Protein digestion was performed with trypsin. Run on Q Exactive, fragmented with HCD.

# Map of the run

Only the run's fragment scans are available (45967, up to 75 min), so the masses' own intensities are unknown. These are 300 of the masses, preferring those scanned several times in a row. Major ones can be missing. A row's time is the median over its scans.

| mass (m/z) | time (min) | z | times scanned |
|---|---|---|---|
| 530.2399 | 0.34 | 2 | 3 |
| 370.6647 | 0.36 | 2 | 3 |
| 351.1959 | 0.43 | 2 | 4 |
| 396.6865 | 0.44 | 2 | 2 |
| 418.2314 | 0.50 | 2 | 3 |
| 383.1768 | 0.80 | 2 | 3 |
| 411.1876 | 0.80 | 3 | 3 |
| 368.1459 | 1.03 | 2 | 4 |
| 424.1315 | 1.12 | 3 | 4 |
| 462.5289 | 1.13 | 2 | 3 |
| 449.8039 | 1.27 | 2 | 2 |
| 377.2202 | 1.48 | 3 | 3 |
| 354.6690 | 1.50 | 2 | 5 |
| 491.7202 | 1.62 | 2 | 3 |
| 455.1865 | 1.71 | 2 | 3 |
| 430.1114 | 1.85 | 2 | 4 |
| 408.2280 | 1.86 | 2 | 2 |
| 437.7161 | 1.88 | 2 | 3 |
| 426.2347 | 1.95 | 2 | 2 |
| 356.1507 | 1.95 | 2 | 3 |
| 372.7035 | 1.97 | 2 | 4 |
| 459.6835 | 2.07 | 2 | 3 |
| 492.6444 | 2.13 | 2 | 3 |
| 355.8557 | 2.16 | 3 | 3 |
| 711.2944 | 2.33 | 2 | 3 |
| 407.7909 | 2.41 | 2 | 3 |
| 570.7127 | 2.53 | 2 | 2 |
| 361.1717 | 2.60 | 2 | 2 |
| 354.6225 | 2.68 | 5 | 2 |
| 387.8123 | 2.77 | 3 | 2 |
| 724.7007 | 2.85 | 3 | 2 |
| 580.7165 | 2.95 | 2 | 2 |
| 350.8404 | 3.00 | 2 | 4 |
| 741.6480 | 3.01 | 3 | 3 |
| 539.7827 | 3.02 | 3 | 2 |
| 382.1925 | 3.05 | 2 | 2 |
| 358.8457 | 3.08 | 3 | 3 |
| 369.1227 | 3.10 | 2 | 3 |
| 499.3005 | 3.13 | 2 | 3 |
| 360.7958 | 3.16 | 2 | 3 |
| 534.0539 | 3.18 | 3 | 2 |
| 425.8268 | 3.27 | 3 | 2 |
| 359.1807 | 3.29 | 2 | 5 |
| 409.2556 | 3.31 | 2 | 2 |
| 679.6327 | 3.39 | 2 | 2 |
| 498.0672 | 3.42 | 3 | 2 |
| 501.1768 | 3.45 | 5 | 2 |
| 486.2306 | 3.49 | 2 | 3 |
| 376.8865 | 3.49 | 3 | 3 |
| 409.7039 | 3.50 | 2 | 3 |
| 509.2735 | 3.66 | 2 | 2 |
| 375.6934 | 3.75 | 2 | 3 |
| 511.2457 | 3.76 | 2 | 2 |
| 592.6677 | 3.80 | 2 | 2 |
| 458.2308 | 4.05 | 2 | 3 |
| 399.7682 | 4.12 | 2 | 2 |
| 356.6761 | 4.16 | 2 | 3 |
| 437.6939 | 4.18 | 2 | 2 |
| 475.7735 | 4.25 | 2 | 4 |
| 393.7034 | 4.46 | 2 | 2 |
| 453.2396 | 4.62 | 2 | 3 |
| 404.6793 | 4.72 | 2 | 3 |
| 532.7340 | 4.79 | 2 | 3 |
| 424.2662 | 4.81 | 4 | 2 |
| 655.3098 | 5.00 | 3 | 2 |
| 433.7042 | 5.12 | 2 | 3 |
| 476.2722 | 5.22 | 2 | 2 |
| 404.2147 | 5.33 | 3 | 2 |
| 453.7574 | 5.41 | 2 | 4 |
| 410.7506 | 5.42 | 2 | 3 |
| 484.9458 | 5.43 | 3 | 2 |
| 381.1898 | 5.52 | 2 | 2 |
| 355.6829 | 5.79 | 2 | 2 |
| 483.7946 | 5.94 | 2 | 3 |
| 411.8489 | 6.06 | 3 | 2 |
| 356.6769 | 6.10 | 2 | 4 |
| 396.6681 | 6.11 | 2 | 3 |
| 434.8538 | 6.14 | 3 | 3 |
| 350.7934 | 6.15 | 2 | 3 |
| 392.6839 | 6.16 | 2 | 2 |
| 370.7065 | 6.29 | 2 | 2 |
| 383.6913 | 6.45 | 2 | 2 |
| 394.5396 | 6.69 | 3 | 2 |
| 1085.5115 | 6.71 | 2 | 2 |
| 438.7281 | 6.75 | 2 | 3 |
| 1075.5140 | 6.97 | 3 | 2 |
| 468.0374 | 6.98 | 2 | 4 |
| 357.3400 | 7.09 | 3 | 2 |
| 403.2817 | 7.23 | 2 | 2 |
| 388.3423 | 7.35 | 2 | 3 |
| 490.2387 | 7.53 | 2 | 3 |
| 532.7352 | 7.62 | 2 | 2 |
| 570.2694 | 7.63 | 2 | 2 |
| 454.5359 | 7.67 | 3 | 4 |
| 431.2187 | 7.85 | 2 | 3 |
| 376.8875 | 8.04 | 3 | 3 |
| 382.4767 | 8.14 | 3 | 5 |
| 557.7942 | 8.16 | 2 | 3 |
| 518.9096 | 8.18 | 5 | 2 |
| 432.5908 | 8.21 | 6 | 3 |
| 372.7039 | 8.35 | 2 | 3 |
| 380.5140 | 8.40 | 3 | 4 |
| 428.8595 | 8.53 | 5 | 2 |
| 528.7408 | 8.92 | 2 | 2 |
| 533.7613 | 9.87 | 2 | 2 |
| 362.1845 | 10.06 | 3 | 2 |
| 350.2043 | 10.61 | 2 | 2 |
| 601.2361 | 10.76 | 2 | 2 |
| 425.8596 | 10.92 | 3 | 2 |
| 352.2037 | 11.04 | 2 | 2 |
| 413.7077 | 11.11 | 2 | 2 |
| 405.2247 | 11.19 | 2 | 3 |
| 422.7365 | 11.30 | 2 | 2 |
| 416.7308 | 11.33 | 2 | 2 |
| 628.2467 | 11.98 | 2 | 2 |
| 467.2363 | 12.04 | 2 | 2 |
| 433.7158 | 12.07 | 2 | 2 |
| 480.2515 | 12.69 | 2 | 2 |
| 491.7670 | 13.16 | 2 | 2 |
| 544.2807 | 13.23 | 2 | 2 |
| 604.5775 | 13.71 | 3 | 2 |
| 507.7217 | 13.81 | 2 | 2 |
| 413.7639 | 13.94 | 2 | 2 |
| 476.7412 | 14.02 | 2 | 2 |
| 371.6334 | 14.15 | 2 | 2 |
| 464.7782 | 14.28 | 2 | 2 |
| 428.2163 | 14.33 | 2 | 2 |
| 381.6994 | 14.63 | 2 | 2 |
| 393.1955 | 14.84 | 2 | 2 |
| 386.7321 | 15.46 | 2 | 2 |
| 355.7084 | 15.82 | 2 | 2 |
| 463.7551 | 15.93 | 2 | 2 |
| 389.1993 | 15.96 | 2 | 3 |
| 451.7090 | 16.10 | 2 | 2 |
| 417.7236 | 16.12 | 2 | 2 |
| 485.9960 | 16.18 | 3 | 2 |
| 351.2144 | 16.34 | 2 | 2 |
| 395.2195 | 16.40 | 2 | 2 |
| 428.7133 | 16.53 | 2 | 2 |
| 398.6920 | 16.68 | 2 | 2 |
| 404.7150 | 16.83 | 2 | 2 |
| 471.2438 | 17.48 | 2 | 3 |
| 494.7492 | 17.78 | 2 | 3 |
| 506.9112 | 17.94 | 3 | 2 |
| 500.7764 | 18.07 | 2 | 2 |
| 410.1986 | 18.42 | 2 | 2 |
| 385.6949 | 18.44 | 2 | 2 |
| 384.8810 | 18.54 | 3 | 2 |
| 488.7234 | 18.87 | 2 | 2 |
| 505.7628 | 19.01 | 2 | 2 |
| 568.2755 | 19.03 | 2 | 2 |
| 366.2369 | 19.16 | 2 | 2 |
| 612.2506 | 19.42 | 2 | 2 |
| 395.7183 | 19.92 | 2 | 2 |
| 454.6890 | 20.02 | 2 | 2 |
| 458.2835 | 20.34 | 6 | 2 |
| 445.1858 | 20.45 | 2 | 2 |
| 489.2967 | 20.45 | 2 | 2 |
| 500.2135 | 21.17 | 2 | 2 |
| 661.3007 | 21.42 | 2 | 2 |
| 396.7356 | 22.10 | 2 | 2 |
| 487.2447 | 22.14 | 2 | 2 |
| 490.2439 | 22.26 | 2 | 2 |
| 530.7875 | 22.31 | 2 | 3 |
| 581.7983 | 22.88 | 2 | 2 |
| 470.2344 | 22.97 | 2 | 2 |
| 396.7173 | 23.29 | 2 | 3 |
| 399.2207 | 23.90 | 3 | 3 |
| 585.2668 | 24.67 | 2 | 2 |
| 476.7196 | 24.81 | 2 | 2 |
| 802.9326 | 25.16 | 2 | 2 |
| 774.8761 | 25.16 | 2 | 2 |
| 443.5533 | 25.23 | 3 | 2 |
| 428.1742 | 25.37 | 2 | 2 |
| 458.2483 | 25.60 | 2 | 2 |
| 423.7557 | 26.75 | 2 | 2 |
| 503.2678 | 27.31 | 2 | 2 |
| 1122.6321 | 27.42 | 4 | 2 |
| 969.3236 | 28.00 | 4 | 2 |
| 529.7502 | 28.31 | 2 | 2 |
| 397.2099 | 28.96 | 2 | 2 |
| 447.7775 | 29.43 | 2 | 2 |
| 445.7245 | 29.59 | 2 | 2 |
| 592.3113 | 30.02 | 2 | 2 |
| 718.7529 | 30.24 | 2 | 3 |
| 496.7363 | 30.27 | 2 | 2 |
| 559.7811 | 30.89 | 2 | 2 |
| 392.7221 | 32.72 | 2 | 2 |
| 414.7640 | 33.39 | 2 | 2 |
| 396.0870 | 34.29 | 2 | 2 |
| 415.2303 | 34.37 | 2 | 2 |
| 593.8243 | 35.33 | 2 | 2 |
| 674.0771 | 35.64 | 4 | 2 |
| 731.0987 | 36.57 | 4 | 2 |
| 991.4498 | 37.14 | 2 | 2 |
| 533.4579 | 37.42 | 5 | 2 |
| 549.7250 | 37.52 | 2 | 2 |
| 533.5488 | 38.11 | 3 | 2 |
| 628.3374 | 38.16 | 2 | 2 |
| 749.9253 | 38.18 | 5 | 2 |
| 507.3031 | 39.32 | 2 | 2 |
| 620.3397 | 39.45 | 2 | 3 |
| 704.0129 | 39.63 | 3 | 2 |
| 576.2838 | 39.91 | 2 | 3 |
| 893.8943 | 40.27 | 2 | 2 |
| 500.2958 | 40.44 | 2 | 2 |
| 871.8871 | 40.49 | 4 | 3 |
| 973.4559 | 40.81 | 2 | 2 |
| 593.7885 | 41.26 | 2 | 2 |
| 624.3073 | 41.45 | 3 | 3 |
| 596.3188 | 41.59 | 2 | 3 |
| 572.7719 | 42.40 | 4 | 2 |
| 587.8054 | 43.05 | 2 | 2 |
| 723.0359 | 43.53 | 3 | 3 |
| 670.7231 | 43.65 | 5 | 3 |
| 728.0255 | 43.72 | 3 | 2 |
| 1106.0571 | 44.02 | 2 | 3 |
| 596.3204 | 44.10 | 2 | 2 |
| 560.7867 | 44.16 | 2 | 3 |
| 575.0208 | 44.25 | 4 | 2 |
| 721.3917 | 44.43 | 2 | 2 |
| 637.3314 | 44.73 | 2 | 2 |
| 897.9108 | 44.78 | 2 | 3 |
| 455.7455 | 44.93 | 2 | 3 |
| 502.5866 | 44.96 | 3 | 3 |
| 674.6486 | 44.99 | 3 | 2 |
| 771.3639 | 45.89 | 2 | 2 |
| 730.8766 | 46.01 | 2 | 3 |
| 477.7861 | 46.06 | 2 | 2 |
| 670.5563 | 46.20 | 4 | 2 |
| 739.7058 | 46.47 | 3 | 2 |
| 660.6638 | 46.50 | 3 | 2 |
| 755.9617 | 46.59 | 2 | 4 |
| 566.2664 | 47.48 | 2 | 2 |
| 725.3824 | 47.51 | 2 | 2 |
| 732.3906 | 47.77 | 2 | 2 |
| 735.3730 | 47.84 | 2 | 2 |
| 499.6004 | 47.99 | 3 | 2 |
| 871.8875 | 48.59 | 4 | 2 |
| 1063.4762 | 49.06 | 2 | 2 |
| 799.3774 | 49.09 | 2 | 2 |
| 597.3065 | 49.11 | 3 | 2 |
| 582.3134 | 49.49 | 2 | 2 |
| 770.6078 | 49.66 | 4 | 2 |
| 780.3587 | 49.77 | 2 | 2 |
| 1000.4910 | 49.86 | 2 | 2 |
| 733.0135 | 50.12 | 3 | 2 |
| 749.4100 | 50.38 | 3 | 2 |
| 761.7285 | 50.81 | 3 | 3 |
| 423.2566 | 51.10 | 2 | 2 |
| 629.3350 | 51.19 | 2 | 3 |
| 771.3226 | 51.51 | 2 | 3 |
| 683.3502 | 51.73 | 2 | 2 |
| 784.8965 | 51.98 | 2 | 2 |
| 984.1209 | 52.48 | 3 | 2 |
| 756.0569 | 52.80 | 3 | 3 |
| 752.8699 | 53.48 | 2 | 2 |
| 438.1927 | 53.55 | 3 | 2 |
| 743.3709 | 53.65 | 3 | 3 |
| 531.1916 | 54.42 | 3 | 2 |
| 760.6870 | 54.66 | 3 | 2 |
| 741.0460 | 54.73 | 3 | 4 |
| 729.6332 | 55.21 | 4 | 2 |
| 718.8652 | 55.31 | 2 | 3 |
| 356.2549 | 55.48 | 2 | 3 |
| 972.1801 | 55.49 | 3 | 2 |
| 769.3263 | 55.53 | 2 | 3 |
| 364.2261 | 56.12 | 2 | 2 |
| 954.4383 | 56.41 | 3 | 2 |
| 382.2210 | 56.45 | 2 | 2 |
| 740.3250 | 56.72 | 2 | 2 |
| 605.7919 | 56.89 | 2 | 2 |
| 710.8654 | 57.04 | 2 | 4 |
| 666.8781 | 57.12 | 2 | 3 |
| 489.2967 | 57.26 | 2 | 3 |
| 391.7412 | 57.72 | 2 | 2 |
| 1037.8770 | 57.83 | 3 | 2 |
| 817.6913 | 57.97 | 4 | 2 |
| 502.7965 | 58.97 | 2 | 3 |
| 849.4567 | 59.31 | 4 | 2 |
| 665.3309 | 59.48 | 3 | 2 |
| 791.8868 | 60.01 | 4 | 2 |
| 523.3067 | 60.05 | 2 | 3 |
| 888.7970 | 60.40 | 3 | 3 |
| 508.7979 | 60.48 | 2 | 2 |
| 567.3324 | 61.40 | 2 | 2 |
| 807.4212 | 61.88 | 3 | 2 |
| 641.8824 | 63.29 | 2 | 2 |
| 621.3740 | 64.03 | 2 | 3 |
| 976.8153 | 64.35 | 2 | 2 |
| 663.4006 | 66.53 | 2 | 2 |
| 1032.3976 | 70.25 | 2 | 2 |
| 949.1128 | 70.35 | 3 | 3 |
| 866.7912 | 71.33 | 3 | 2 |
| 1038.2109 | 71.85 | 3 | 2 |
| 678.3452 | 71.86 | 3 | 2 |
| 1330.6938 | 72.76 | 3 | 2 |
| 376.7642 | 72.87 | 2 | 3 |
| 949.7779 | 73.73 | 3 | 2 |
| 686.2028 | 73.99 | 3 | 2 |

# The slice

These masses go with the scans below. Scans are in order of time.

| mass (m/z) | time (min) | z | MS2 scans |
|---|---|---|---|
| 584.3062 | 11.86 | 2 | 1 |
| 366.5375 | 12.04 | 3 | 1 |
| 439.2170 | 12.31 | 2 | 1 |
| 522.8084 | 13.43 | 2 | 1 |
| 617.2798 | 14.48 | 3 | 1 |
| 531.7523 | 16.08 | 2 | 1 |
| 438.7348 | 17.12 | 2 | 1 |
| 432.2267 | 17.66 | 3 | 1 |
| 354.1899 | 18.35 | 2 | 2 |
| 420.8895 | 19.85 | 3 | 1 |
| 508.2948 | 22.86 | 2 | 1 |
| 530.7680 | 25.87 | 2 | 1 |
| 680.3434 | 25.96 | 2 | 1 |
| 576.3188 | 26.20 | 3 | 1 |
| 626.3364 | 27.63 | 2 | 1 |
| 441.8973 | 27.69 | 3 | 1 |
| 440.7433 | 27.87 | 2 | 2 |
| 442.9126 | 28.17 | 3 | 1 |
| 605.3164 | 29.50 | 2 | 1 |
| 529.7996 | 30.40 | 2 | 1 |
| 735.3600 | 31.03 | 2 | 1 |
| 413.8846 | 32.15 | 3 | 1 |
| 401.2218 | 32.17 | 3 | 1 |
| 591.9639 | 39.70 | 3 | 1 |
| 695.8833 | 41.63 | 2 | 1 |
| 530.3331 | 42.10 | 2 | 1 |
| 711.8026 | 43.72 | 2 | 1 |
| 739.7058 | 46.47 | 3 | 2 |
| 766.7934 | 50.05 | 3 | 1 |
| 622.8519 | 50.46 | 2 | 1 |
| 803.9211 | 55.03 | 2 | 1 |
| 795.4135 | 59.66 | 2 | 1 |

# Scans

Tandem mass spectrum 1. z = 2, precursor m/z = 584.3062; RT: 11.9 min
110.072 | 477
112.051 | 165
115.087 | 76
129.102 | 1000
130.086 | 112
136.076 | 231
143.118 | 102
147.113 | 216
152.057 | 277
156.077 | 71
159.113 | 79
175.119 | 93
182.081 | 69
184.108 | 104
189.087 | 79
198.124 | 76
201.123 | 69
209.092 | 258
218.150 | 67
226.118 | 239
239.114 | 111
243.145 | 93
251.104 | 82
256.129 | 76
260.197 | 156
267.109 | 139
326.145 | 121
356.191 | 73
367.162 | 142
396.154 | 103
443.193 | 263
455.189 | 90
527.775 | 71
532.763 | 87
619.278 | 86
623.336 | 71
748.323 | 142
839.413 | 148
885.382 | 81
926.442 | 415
Call: none found

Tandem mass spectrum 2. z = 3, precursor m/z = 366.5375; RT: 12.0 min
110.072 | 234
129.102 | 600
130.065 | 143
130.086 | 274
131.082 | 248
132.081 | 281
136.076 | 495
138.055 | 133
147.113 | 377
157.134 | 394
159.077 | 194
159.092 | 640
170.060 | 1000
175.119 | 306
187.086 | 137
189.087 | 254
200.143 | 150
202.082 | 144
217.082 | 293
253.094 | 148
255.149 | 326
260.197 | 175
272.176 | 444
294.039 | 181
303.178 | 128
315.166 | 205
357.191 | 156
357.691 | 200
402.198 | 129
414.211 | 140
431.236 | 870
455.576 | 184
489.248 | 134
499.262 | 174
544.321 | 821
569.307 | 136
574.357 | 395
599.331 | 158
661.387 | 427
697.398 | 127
Call: ALSEVVHSQK (confidence 50%)
Assignments: 129.102 y1-H2O, 157.134 a2, 147.113 y1, 130.086 y1-NH3, 110.072 imm(H), 499.262 y4, 599.331 b6, 697.398 y6

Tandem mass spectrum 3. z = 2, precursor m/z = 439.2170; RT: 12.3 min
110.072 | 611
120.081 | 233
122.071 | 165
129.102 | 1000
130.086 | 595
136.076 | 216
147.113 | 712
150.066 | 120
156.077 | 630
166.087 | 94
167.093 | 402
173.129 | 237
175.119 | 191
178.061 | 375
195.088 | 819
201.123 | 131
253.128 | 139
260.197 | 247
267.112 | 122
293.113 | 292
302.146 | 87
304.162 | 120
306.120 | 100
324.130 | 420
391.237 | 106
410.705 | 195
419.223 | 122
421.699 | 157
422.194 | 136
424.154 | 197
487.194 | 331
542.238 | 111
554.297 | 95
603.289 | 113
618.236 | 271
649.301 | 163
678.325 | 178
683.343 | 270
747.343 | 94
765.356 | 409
Call: GHEYMLK (confidence 99%)
Assignments: 129.102 y1-H2O, 195.088 b2, 147.113 y1, 110.072 imm(H), 130.086 y1-NH3, 324.130 b3, 167.093 a2, 487.194 b4, 293.113 int EY, 618.236 b5, 683.343 y5, 260.197 y2, 136.076 imm(Y), 424.154 int EYM, 410.705 y6^2, 391.237 y3, 306.120 b3-H2O, 554.297 y4

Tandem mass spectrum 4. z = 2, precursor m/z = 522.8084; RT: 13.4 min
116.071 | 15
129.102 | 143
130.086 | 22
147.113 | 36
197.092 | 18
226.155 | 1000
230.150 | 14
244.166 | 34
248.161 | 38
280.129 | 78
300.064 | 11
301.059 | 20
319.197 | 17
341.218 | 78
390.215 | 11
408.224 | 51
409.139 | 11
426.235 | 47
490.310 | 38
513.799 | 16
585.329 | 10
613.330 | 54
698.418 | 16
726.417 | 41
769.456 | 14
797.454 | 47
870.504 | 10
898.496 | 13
Call: REEVVIATK (confidence 99%)
Assignments: 129.102 y1-H2O, 613.330 b5, 797.454 b7, 726.417 b6, 248.161 y2, 147.113 y1, 130.086 y1-NH3, 319.197 y3, 698.418 a6, 513.799 p-H2O^2, 230.150 y2-H2O, 769.456 a7, 898.496 b8, 870.504 a8

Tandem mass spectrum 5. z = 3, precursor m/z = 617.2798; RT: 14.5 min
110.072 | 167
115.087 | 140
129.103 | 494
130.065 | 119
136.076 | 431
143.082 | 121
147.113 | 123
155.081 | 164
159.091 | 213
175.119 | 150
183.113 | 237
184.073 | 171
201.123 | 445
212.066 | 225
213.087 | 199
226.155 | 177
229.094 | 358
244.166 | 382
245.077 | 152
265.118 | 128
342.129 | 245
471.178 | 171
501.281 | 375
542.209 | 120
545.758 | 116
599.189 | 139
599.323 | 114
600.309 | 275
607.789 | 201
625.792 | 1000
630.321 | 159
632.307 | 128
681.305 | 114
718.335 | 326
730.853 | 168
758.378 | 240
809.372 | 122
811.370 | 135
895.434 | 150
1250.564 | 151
Call: NNWGQPEEHQEPSAAR (confidence 99%)
Assignments: 625.792 y11^2, 501.281 y5, 229.094 b2, 718.335 y13^2, 758.378 y7, 212.066 b2-NH3, 159.091 imm(W), 110.072 imm(H), 630.321 y6, 1250.564 y11, 175.119 y1, 895.434 y8, 115.087 int AA-CO, 811.370 y14^2, 143.082 int AA, 681.305 y12-NH3^2

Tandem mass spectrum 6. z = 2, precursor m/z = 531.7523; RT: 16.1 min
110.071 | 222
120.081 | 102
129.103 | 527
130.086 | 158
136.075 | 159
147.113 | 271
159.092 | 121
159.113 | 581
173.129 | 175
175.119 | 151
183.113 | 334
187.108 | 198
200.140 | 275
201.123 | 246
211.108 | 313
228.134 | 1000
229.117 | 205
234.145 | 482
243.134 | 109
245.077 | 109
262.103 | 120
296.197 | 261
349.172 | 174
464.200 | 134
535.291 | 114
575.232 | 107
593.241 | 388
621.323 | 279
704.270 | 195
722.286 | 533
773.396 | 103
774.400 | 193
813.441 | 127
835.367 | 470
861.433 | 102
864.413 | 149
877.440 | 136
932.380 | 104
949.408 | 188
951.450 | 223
Call: LNIEEDDSK (confidence 99%)
Assignments: 228.134 b2, 722.286 y6, 129.103 y1-H2O, 234.145 y2, 835.367 y7, 593.241 y5, 211.108 b2-NH3, 200.140 a2, 147.113 y1, 704.270 y6-H2O, 949.408 y8, 349.172 y3, 130.086 y1-NH3, 464.200 y4, 245.077 int ED, 243.134 int IE, 575.232 y5-H2O, 932.380 y8-NH3

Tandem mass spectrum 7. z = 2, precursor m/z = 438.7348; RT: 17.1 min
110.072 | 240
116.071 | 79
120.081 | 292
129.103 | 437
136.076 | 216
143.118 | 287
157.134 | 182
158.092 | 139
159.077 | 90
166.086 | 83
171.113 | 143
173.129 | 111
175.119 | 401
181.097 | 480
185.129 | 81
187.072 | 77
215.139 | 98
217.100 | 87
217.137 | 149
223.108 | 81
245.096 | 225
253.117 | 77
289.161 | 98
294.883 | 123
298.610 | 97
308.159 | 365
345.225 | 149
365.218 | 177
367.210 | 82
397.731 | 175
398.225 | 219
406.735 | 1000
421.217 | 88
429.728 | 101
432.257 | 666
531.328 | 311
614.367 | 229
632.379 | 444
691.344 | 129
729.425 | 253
Call: M[+15.9949]PTVSGLR (confidence 99%)
Assignments: 406.735 p-CH4SO^2, 432.257 y4, 181.097 b2-CH4SO, 632.379 y6, 175.119 y1, 531.328 y5, 729.425 y7, 614.367 y6-H2O, 245.096 b2, 365.218 y7^2, 345.225 y3, 158.092 y1-NH3, 429.728 p-H2O^2, 217.100 a2

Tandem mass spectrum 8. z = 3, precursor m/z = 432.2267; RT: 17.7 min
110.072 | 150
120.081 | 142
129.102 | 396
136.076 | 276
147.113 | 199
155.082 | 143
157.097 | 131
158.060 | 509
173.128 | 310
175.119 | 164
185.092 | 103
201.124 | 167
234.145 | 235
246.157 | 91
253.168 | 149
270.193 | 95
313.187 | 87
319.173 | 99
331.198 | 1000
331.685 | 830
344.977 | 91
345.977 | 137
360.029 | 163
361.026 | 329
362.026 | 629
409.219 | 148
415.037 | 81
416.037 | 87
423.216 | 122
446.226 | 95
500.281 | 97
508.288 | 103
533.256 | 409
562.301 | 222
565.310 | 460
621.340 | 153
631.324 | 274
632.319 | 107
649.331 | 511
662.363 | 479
Call: IRYESLSDPSK (confidence 99%)
Assignments: 331.198 y3, 649.331 b5, 533.256 y5, 129.102 y1-H2O, 136.076 imm(Y), 631.324 b5-H2O, 234.145 y2, 562.301 b4, 147.113 y1, 621.340 a5, 253.168 b2-NH3, 157.097 y3-H2O^2, 446.226 y4, 270.193 b2, 313.187 y3-H2O

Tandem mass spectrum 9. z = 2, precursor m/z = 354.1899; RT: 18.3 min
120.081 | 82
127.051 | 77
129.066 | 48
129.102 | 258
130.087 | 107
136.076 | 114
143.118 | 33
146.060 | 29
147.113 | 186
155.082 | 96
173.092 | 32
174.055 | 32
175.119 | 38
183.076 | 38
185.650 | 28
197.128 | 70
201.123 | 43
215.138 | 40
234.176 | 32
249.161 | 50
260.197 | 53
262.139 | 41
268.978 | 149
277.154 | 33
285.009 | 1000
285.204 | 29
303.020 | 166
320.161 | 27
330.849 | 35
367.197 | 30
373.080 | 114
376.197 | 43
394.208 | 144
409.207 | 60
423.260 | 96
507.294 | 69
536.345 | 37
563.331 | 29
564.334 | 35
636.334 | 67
Call: AGGIFDK (confidence 98%)
Assignments: 129.102 y1-H2O, 147.113 y1, 130.087 y1-NH3, 120.081 imm(F), 636.334 y6, 409.207 y3, 129.066 b2, 262.139 y2

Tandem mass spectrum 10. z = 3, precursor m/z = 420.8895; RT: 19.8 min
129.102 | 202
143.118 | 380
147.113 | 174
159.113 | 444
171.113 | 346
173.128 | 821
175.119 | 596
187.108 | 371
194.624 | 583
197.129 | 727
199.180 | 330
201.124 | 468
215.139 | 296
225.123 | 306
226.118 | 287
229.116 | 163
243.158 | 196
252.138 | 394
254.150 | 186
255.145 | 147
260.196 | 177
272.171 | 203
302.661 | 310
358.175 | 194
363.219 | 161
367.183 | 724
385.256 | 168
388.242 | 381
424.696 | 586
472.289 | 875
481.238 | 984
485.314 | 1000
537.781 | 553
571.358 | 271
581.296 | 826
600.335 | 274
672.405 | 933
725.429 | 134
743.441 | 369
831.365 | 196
Call: VSIIDETN[+0.9840]GRR (confidence 99%)
Assignments: 481.238 y8^2, 581.296 y10^2, 173.128 int SI-CO, 367.183 y6^2, 175.119 y1, 424.696 y7^2, 194.624 y3^2, 537.781 y9^2, 201.124 int SI, 159.113 a2, 252.138 y4^2, 388.242 y3, 187.108 b2, 302.661 y5^2, 831.365 y7-NH3, 358.175 y6-H2O^2

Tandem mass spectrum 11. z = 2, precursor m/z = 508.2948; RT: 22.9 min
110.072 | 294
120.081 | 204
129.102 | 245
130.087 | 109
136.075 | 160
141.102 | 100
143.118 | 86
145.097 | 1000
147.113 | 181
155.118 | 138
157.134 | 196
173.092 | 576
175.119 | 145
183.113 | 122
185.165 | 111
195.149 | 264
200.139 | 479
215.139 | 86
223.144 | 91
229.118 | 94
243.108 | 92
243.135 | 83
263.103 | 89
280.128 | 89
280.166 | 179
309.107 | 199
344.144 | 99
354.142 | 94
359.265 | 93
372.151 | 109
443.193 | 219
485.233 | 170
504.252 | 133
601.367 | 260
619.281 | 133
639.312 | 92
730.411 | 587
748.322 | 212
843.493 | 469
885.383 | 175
Call: TAIENQLVK (confidence 99%)
Assignments: 145.097 a2, 730.411 y6, 173.092 b2, 843.493 y7, 601.367 y5, 129.102 y1-H2O, 147.113 y1, 485.233 int IENQ, 372.151 int ENQ, 130.087 y1-NH3, 354.142 int ENQ-H2O, 359.265 y3, 639.312 b6-H2O, 243.108 int NQ, 215.139 int IE-CO, 243.135 int IE

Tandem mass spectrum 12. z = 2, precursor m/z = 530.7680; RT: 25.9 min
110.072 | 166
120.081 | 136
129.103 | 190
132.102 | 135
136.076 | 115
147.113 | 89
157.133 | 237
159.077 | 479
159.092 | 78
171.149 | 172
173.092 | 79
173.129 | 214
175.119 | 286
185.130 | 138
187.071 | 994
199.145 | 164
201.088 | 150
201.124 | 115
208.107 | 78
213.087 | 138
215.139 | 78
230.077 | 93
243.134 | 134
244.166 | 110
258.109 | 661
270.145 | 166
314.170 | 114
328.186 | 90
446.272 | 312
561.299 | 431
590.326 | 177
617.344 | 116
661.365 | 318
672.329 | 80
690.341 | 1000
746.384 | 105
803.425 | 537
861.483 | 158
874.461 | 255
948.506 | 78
Call: DAALEDSIAR (confidence 99%)
Assignments: 690.341 y6, 187.071 b2, 258.109 b3, 803.425 y7, 159.077 a2, 561.299 y5, 446.272 y4, 175.119 y1, 874.461 y8, 157.133 int AL-CO, 173.129 int SI-CO, 185.130 int AL, 243.134 int LE, 201.124 int SI, 314.170 int ALE, 672.329 y6-H2O, 215.139 int LE-CO

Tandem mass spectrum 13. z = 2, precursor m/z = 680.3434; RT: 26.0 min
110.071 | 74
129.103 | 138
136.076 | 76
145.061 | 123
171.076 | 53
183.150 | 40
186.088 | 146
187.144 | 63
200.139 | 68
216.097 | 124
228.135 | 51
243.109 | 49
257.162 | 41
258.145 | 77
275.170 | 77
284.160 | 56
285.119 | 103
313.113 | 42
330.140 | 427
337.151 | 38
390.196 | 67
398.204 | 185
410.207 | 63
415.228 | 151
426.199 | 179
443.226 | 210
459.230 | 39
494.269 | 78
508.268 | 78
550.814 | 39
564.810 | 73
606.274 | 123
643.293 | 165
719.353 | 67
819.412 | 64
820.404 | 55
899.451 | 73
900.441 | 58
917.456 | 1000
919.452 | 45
Call: SGANIPTLSEDQK (confidence 99%)
Assignments: 917.456 y8, 330.140 b4, 443.226 b5, 426.199 b5-NH3, 643.293 int PTLSED, 415.228 a5, 186.088 int AN, 129.103 y1-H2O, 216.097 b3, 606.274 y5, 145.061 b2, 275.170 y2, 258.145 y2-NH3, 899.451 y8-H2O, 200.139 int NI-CO, 390.196 y3, 719.353 y6, 900.441 y8-NH3, 820.404 y7, 228.135 int NI, 243.109 int GAN, 313.113 b4-NH3, 257.162 y2-H2O, 459.230 y8^2

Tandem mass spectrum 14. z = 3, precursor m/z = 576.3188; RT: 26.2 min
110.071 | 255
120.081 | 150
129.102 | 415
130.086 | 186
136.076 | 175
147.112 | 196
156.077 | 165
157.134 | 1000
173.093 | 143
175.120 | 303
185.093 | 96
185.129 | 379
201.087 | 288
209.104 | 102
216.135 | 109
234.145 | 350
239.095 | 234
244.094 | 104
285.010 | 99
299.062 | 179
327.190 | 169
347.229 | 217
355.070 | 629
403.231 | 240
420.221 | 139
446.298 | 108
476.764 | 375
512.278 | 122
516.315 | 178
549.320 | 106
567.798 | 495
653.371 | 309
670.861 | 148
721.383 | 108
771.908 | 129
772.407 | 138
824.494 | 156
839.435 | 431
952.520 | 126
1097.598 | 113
Call: ALTTNETTAHQLVLSK (confidence 99%)
Assignments: 157.134 a2, 129.102 y1-H2O, 185.129 b2, 234.145 y2, 110.071 imm(H), 347.229 y3, 147.112 y1, 130.086 y1-NH3, 824.494 y7, 670.861 y12^2, 772.407 y14^2 M+1, 771.908 y14^2, 216.135 y2-H2O, 721.383 y13^2, 446.298 y4, 549.320 y10^2

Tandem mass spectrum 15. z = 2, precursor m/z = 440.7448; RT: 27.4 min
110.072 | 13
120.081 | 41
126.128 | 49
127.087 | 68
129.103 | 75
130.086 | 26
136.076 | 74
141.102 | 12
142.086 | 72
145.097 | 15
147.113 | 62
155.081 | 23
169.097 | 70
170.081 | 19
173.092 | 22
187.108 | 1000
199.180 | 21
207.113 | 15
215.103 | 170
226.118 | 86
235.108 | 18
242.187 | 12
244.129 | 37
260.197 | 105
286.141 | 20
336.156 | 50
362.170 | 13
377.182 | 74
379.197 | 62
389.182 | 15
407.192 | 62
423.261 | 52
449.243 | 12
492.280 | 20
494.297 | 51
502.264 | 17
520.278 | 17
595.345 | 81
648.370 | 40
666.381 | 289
Call: DVATAYLK (confidence 99%)
Assignments: 187.108 a2, 666.381 y6, 215.103 b2, 260.197 y2, 226.118 int ATA-H2O, 595.345 y5, 129.103 y1-H2O, 136.076 imm(Y), 147.113 y1, 407.192 int ATAY, 423.261 y3, 494.297 y4, 336.156 int TAY, 648.370 y6-H2O, 244.129 int ATA, 130.086 y1-NH3, 155.081 int AT-H2O, 173.092 int AT, 286.141 b3, 235.108 int AY, 207.113 int AY-CO, 145.097 int AT-CO, 242.187 y2-H2O, 449.243 int TAYL

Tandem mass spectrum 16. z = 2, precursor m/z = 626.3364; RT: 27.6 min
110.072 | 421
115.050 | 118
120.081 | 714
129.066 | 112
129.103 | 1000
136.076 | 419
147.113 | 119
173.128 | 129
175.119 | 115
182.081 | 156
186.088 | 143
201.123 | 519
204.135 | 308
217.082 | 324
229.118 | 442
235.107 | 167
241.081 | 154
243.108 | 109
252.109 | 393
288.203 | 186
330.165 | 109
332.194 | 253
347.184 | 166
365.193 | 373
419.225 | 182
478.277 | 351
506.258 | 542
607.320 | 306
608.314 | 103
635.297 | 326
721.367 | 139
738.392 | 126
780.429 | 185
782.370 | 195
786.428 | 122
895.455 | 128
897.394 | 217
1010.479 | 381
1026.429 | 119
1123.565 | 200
Call: KLDDYTVEIR (confidence 99%)
Assignments: 136.076 imm(Y), 1010.479 y8, 635.297 b5, 1123.565 y9, 288.203 y2, 780.429 y6, 895.455 y7, 175.119 y1

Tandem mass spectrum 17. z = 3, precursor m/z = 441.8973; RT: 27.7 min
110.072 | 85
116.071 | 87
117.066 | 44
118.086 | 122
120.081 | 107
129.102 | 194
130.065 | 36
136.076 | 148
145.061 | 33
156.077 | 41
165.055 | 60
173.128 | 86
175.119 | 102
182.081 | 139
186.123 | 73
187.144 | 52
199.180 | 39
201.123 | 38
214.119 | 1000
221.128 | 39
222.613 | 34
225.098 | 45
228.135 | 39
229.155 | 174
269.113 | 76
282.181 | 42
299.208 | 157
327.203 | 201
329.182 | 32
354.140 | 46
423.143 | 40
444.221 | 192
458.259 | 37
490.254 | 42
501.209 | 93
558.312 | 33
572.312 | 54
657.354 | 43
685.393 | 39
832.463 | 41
Call: GSSLM[+15.9949]FLKPGDR (confidence 99%)
Assignments: 444.221 y4, 120.081 imm(F), 175.119 y1, 572.312 y5, 117.066 a2, 490.254 y8^2, 832.463 y7, 685.393 y6, 222.613 y4^2, 145.061 b2

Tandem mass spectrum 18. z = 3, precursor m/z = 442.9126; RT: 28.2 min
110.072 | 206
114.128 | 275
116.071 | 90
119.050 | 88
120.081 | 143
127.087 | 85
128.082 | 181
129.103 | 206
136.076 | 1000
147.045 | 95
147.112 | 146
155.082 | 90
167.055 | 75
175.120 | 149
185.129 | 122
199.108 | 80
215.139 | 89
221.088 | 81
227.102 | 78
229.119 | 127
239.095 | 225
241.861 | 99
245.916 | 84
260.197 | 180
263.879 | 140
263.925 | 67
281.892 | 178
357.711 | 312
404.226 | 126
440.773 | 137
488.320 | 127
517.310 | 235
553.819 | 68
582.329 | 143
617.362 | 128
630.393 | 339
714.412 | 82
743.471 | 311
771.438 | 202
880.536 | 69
Call: YGPEHLIIQTR (confidence 99%)
Assignments: 136.076 imm(Y), 630.393 y5, 743.471 y6, 517.310 y4, 110.072 imm(H), 175.120 y1, 582.329 y10^2, 440.773 y7^2, 404.226 y3, 155.082 int GP, 127.087 int GP-CO, 221.088 b2, 199.108 int PE-CO, 227.102 int PE, 880.536 y7, 553.819 y9^2

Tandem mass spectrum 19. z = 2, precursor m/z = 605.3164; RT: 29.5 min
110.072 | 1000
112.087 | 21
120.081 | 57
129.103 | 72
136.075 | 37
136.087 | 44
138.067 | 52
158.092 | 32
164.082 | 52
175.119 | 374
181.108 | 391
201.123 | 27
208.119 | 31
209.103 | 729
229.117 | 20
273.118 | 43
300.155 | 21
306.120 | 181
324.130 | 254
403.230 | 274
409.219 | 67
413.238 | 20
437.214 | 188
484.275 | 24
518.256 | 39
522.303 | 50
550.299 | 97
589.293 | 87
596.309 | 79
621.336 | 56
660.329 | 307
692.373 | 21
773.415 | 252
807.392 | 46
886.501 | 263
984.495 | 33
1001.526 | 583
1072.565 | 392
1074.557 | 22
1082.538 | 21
Call: HADLLAADLDR (confidence 65%); alternatively HADLLAADIDR (confidence 35%)
Assignments (best match): 110.072 imm(H), 209.103 b2, 1001.526 y9, 1072.565 y10, 181.108 a2, 175.119 y1, 660.329 y6, 403.230 y3, 886.501 y8, 324.130 b3, 773.415 y7, 437.214 b4, 306.120 b3-H2O, 550.299 b5, 589.293 y5, 596.309 p-H2O^2, 409.219 a4, 621.336 b6, 522.303 a5, 273.118 y2-NH3, 518.256 y4, 984.495 y9-NH3, 158.092 y1-NH3, 201.123 int DL-CO, 300.155 int ADL, 692.373 b7, 112.087 imm(R-NH3), 229.117 int DL, 413.238 int ADLL

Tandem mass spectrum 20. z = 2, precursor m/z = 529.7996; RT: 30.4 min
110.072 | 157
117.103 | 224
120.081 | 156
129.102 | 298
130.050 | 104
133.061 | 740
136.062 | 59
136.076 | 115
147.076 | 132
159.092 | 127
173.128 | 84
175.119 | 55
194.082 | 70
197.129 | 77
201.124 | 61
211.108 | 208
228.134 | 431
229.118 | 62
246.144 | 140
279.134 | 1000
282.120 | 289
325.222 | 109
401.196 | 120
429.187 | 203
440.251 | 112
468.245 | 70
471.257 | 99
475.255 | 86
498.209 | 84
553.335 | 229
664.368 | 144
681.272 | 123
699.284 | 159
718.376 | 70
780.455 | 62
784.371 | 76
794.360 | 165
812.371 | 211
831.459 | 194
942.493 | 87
Call: VQLDKPVPY (confidence 99%)
Assignments: 279.134 y2, 228.134 b2, 211.108 b2-NH3, 831.459 y7, 664.368 b6-NH3, 136.076 imm(Y), 440.251 int DKPV, 325.222 int KPV, 471.257 y8-H2O^2, 942.493 y8-NH3, 475.255 y4, 718.376 y6, 780.455 b7

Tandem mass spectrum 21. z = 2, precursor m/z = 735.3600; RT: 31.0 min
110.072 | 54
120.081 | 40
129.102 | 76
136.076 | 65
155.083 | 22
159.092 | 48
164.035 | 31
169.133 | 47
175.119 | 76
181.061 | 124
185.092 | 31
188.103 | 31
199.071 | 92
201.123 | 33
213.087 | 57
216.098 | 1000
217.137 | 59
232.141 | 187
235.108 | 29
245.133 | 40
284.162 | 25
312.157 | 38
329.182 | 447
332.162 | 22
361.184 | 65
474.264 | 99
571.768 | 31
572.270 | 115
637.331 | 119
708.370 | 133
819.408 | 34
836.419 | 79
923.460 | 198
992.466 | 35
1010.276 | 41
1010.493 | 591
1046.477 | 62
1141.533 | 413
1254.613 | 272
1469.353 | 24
Call: SQLMSSQAYLEGR (confidence 99%)
Assignments: 216.098 b2, 1010.493 y9, 329.182 b3, 1141.533 y10, 1254.613 y11, 923.460 y8, 232.141 y2, 708.370 y6, 637.331 y5, 474.264 y4, 199.071 b2-NH3, 836.419 y7, 175.119 y1, 361.184 y3, 136.076 imm(Y), 217.137 int LM-CO, 245.133 int LM, 312.157 b3-NH3, 819.408 y7-NH3, 188.103 a2, 235.108 int AY, 332.162 int LMS

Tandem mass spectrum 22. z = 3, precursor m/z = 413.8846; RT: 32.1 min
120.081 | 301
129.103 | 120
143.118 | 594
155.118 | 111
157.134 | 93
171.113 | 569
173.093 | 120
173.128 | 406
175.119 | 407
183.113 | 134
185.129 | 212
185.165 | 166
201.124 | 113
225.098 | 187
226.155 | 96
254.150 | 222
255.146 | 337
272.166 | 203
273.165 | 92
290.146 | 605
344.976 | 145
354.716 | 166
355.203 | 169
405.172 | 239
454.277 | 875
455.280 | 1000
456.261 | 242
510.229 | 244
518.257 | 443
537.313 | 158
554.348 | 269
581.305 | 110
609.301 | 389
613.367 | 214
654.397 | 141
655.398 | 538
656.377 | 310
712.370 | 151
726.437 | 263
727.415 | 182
Call: SHGIDVILDDR (confidence 99%)
Assignments: 290.146 y2, 518.257 y4, 175.119 y1, 609.301 b6, 510.229 b5, 405.172 y3, 225.098 b2, 581.305 a6

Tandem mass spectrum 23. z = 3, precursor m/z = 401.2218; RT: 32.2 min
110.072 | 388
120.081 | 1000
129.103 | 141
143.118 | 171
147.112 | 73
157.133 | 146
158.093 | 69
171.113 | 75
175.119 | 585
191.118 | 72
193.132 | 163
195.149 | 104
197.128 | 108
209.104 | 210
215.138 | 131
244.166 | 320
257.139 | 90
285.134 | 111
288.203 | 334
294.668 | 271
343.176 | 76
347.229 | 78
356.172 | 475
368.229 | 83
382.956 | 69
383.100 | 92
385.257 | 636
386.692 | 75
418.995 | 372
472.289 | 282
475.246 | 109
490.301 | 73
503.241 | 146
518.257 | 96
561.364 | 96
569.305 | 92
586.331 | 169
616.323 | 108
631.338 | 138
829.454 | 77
Call: FAHFINSPLR (confidence 99%)
Assignments: 120.081 imm(F), 385.257 y3, 175.119 y1, 356.172 b3, 110.072 imm(H), 288.203 y2, 472.289 y4, 209.104 int AH, 586.331 y5, 193.132 y3^2, 503.241 b4, 285.134 int HF, 475.246 a4, 616.323 b5, 569.305 y5-NH3, 257.139 int HF-CO, 368.229 y3-NH3, 829.454 y7-NH3, 191.118 a2, 158.093 y1-NH3

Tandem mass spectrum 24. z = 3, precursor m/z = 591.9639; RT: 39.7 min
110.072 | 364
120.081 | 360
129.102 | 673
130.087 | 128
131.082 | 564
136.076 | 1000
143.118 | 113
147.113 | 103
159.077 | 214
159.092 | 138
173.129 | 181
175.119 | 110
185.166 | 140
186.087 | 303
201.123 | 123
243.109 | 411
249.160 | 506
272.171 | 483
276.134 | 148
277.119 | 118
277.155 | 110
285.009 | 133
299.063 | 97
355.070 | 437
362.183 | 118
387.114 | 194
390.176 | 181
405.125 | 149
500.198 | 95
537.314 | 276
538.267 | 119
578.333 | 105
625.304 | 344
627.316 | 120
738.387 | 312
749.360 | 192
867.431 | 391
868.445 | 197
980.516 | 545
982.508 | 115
Call: IYDSDSILELSHEPR (confidence 99%)
Assignments: 136.076 imm(Y), 980.516 y8, 249.160 a2, 272.171 y2, 867.431 y7, 110.072 imm(H), 625.304 y5, 738.387 y6, 749.360 y13^2, 173.129 int SI-CO, 405.125 int DSDS, 201.123 int SI, 538.267 y4, 175.119 y1, 277.155 b2

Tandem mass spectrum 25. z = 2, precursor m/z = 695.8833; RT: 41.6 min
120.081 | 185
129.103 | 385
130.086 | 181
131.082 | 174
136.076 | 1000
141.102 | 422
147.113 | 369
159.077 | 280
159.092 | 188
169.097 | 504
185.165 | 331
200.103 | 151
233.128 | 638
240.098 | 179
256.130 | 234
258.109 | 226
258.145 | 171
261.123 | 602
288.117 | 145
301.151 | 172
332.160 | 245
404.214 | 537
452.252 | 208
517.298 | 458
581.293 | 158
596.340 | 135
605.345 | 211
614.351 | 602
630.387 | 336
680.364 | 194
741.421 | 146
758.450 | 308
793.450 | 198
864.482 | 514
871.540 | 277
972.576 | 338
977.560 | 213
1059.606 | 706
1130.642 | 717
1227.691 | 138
Call: YPASTLQILGAEK (confidence 99%)
Assignments: 136.076 imm(Y), 1130.642 y11, 1059.606 y10, 233.128 a2, 261.123 b2, 614.351 y12^2, 404.214 y4, 169.097 int PA, 517.298 y5, 141.102 int PA-CO, 129.103 y1-H2O, 147.113 y1, 972.576 y9, 630.387 y6, 159.077 int AS, 332.160 b3, 256.130 int PAS, 258.109 int GAE, 605.345 y12-H2O^2, 130.086 y1-NH3, 240.098 int GAE-H2O, 131.082 int AS-CO, 258.145 y2-H2O, 741.421 y7-NH3, 1227.691 y12

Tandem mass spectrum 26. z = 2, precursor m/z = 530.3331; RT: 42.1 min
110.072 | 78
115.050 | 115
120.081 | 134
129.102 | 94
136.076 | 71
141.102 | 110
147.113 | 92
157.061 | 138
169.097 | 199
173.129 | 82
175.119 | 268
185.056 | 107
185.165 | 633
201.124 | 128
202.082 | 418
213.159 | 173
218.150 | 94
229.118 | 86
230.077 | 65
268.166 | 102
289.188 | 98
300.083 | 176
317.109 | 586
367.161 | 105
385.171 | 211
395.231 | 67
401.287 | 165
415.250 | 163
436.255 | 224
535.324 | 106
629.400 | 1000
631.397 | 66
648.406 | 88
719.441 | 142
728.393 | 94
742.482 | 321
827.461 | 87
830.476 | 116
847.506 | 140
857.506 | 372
Call: LVQALVFAAK (confidence 99%)
Assignments: 185.165 a2, 436.255 y4, 213.159 b2, 719.441 y7, 847.506 y8, 120.081 imm(F), 201.124 y2-NH3, 830.476 y8-NH3, 535.324 y5, 268.166 y5^2, 289.188 y3, 218.150 y2, 129.102 y1-H2O, 147.113 y1, 648.406 y6, 395.231 b4-NH3
Looks chimeric with: SNDIVEILR, 2+, precursor 529.80. Ions: 175.119 y1, 202.082 b2, 317.109 b3, 401.287 y3, 629.400 y5, 742.482 y6, 857.506 y7

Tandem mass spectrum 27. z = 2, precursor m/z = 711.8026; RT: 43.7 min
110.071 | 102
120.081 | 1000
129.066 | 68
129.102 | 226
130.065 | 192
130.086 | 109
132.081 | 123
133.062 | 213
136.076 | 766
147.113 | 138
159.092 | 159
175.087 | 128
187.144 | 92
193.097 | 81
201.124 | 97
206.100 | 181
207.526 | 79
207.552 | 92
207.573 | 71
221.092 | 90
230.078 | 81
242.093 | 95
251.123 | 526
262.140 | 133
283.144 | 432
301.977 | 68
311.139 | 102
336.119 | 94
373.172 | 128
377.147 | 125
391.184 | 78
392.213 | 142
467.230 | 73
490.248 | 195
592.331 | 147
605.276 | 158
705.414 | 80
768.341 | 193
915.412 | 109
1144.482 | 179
Call: MFDNFYDVEDK (confidence 99%)
Assignments: 120.081 imm(F), 136.076 imm(Y), 251.123 a2, 283.144 int FY-CO, 129.102 y1-H2O, 490.248 y4, 768.341 y6, 1144.482 y9, 605.276 y5, 147.113 y1, 262.140 y2, 373.172 y3-H2O, 377.147 int FDN, 130.086 y1-NH3, 915.412 y7, 311.139 int FY, 230.078 int DN, 391.184 y3

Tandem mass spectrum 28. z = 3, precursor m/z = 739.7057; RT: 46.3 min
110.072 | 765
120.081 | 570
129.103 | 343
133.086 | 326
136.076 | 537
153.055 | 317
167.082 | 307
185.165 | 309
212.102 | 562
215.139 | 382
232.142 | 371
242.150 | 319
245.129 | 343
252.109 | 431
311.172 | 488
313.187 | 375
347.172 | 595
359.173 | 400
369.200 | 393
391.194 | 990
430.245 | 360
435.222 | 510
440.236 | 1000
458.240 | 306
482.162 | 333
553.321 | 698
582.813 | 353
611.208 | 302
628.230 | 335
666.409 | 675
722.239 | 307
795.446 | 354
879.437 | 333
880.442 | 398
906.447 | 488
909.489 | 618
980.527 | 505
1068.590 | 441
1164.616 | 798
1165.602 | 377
Call: FPNVYGIDM[+15.9949]PSANELIAHGR (confidence 90%)
Assignments: 440.236 y4, 1164.616 y11, 110.072 imm(H), 553.321 y5, 666.409 y6, 909.489 y8, 120.081 imm(F), 212.102 int PN, 136.076 imm(Y), 980.527 y9, 906.447 b8, 311.172 int PNV, 359.173 b3, 369.200 y3, 232.142 y2, 430.245 a4, 795.446 y7, 582.813 y11^2, 245.129 b2, 458.240 b4

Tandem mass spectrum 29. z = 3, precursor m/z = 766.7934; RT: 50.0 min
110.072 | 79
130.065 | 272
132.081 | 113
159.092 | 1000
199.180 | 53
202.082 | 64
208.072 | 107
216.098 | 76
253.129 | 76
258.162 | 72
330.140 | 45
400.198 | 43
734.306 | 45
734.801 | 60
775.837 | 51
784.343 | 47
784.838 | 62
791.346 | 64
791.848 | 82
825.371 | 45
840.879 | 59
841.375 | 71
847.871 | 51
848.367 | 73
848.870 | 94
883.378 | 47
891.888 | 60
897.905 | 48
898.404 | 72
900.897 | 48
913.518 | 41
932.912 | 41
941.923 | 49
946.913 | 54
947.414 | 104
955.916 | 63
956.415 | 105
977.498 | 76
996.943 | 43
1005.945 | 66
Call: unknown

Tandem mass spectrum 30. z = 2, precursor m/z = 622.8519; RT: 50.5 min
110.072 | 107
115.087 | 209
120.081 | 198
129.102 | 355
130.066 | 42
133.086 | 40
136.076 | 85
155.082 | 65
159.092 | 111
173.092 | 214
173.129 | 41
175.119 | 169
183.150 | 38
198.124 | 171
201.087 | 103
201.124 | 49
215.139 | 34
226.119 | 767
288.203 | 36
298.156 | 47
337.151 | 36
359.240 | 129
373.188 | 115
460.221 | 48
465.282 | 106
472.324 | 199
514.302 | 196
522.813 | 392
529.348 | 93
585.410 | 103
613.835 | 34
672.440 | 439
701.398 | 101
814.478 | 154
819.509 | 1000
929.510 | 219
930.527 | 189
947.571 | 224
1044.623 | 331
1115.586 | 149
Call: AEPQFSIIALR (confidence 99%)
Assignments: 819.509 y7, 226.119 int PQ, 672.440 y6, 522.813 y9^2, 1044.623 y9, 947.571 y8, 173.092 a2, 472.324 y4, 120.081 imm(F), 514.302 y9-NH3^2, 198.124 int PQ-CO, 175.119 y1, 359.240 y3, 373.188 int PQF, 465.282 y8-H2O^2, 201.087 b2, 585.410 y5, 201.124 int SI, 460.221 int PQFS, 173.129 int SI-CO, 288.203 y2

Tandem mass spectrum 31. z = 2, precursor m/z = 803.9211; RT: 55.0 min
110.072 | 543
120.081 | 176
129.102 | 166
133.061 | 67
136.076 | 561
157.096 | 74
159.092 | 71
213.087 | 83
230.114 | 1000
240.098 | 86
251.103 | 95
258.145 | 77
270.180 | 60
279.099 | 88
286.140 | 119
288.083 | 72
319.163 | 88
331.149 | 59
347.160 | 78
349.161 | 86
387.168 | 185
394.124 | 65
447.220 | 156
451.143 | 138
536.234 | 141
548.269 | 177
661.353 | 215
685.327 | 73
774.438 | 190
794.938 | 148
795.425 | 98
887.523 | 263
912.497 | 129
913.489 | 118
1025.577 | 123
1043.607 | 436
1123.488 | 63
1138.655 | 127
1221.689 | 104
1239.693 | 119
Call: YDDGIGVIILTGAGDK (confidence 99%)
Assignments: 230.114 int TGA, 136.076 imm(Y), 1043.607 y11, 887.523 y9, 661.353 y7, 774.438 y8, 548.269 y6, 129.102 y1-H2O, 447.220 y5, 451.143 b4, 286.140 int DGI, 251.103 a2, 279.099 b2, 319.163 y3, 288.083 int DDG, 394.124 b3, 270.180 int IGV

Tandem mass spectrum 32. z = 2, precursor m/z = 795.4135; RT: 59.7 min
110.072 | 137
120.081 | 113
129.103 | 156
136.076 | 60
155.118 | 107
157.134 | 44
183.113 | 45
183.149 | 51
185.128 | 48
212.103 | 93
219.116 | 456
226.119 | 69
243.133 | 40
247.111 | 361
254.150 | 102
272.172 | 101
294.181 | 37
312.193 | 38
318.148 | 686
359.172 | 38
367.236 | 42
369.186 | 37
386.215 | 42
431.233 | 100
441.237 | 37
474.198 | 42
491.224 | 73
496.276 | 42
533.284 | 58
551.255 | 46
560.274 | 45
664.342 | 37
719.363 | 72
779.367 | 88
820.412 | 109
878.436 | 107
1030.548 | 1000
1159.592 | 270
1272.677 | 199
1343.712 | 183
Call: M[+15.9949]VALEPITWFNPR (confidence 99%)
Assignments: 1030.548 y8, 318.148 b3, 219.116 a2, 247.111 b2, 1159.592 y9, 1272.677 y10, 1343.712 y11, 120.081 imm(F), 820.412 y6, 254.150 b3-CH4SO, 272.172 y2, 431.233 b4, 212.103 int NP, 719.363 y5, 533.284 y4, 185.128 int AL, 560.274 b5, 183.113 b2-CH4SO, 157.134 int AL-CO, 496.276 b5-CH4SO, 367.236 b4-CH4SO, 386.215 y3, 243.133 int LE, 312.193 int PIT, 359.172 int FNP, 294.181 int PIT-H2O, 369.186 y3-NH3, 441.237 int EPIT

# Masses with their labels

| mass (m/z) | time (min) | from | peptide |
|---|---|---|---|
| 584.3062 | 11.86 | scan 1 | unassigned |
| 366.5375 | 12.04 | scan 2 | ALSEVVHSQK (uncertain) |
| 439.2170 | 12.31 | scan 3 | GHEYMLK |
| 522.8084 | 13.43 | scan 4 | REEVVIATK |
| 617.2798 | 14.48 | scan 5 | NNWGQPEEHQEPSAAR |
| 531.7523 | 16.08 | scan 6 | LNIEEDDSK |
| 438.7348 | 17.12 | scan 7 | M[+15.9949]PTVSGLR |
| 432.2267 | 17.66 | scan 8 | IRYESLSDPSK |
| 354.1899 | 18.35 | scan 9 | AGGIFDK |
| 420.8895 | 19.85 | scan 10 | VSIIDETN[+0.9840]GRR |
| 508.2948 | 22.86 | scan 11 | TAIENQLVK |
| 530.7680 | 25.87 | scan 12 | DAALEDSIAR |
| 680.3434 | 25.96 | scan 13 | SGANIPTLSEDQK |
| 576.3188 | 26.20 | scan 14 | ALTTNETTAHQLVLSK |
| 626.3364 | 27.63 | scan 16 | KLDDYTVEIR |
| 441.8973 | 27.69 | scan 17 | GSSLM[+15.9949]FLKPGDR |
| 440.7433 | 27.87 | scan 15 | DVATAYLK |
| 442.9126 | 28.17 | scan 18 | YGPEHLIIQTR |
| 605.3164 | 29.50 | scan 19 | HADLLAADLDR (I or L uncertain) |
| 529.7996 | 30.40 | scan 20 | VQLDKPVPY |
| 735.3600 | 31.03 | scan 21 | SQLMSSQAYLEGR |
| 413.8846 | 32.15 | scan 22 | SHGIDVILDDR |
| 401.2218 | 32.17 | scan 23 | FAHFINSPLR |
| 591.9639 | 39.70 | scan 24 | IYDSDSILELSHEPR |
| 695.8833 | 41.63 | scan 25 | YPASTLQILGAEK |
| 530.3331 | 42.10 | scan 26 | LVQALVFAAK |
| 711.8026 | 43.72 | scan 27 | MFDNFYDVEDK |
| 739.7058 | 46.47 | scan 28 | FPNVYGIDM[+15.9949]PSANELIAHGR |
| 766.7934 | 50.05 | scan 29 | unassigned |
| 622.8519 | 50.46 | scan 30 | AEPQFSIIALR |
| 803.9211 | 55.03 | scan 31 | YDDGIGVIILTGAGDK |
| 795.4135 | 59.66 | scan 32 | M[+15.9949]VALEPITWFNPR |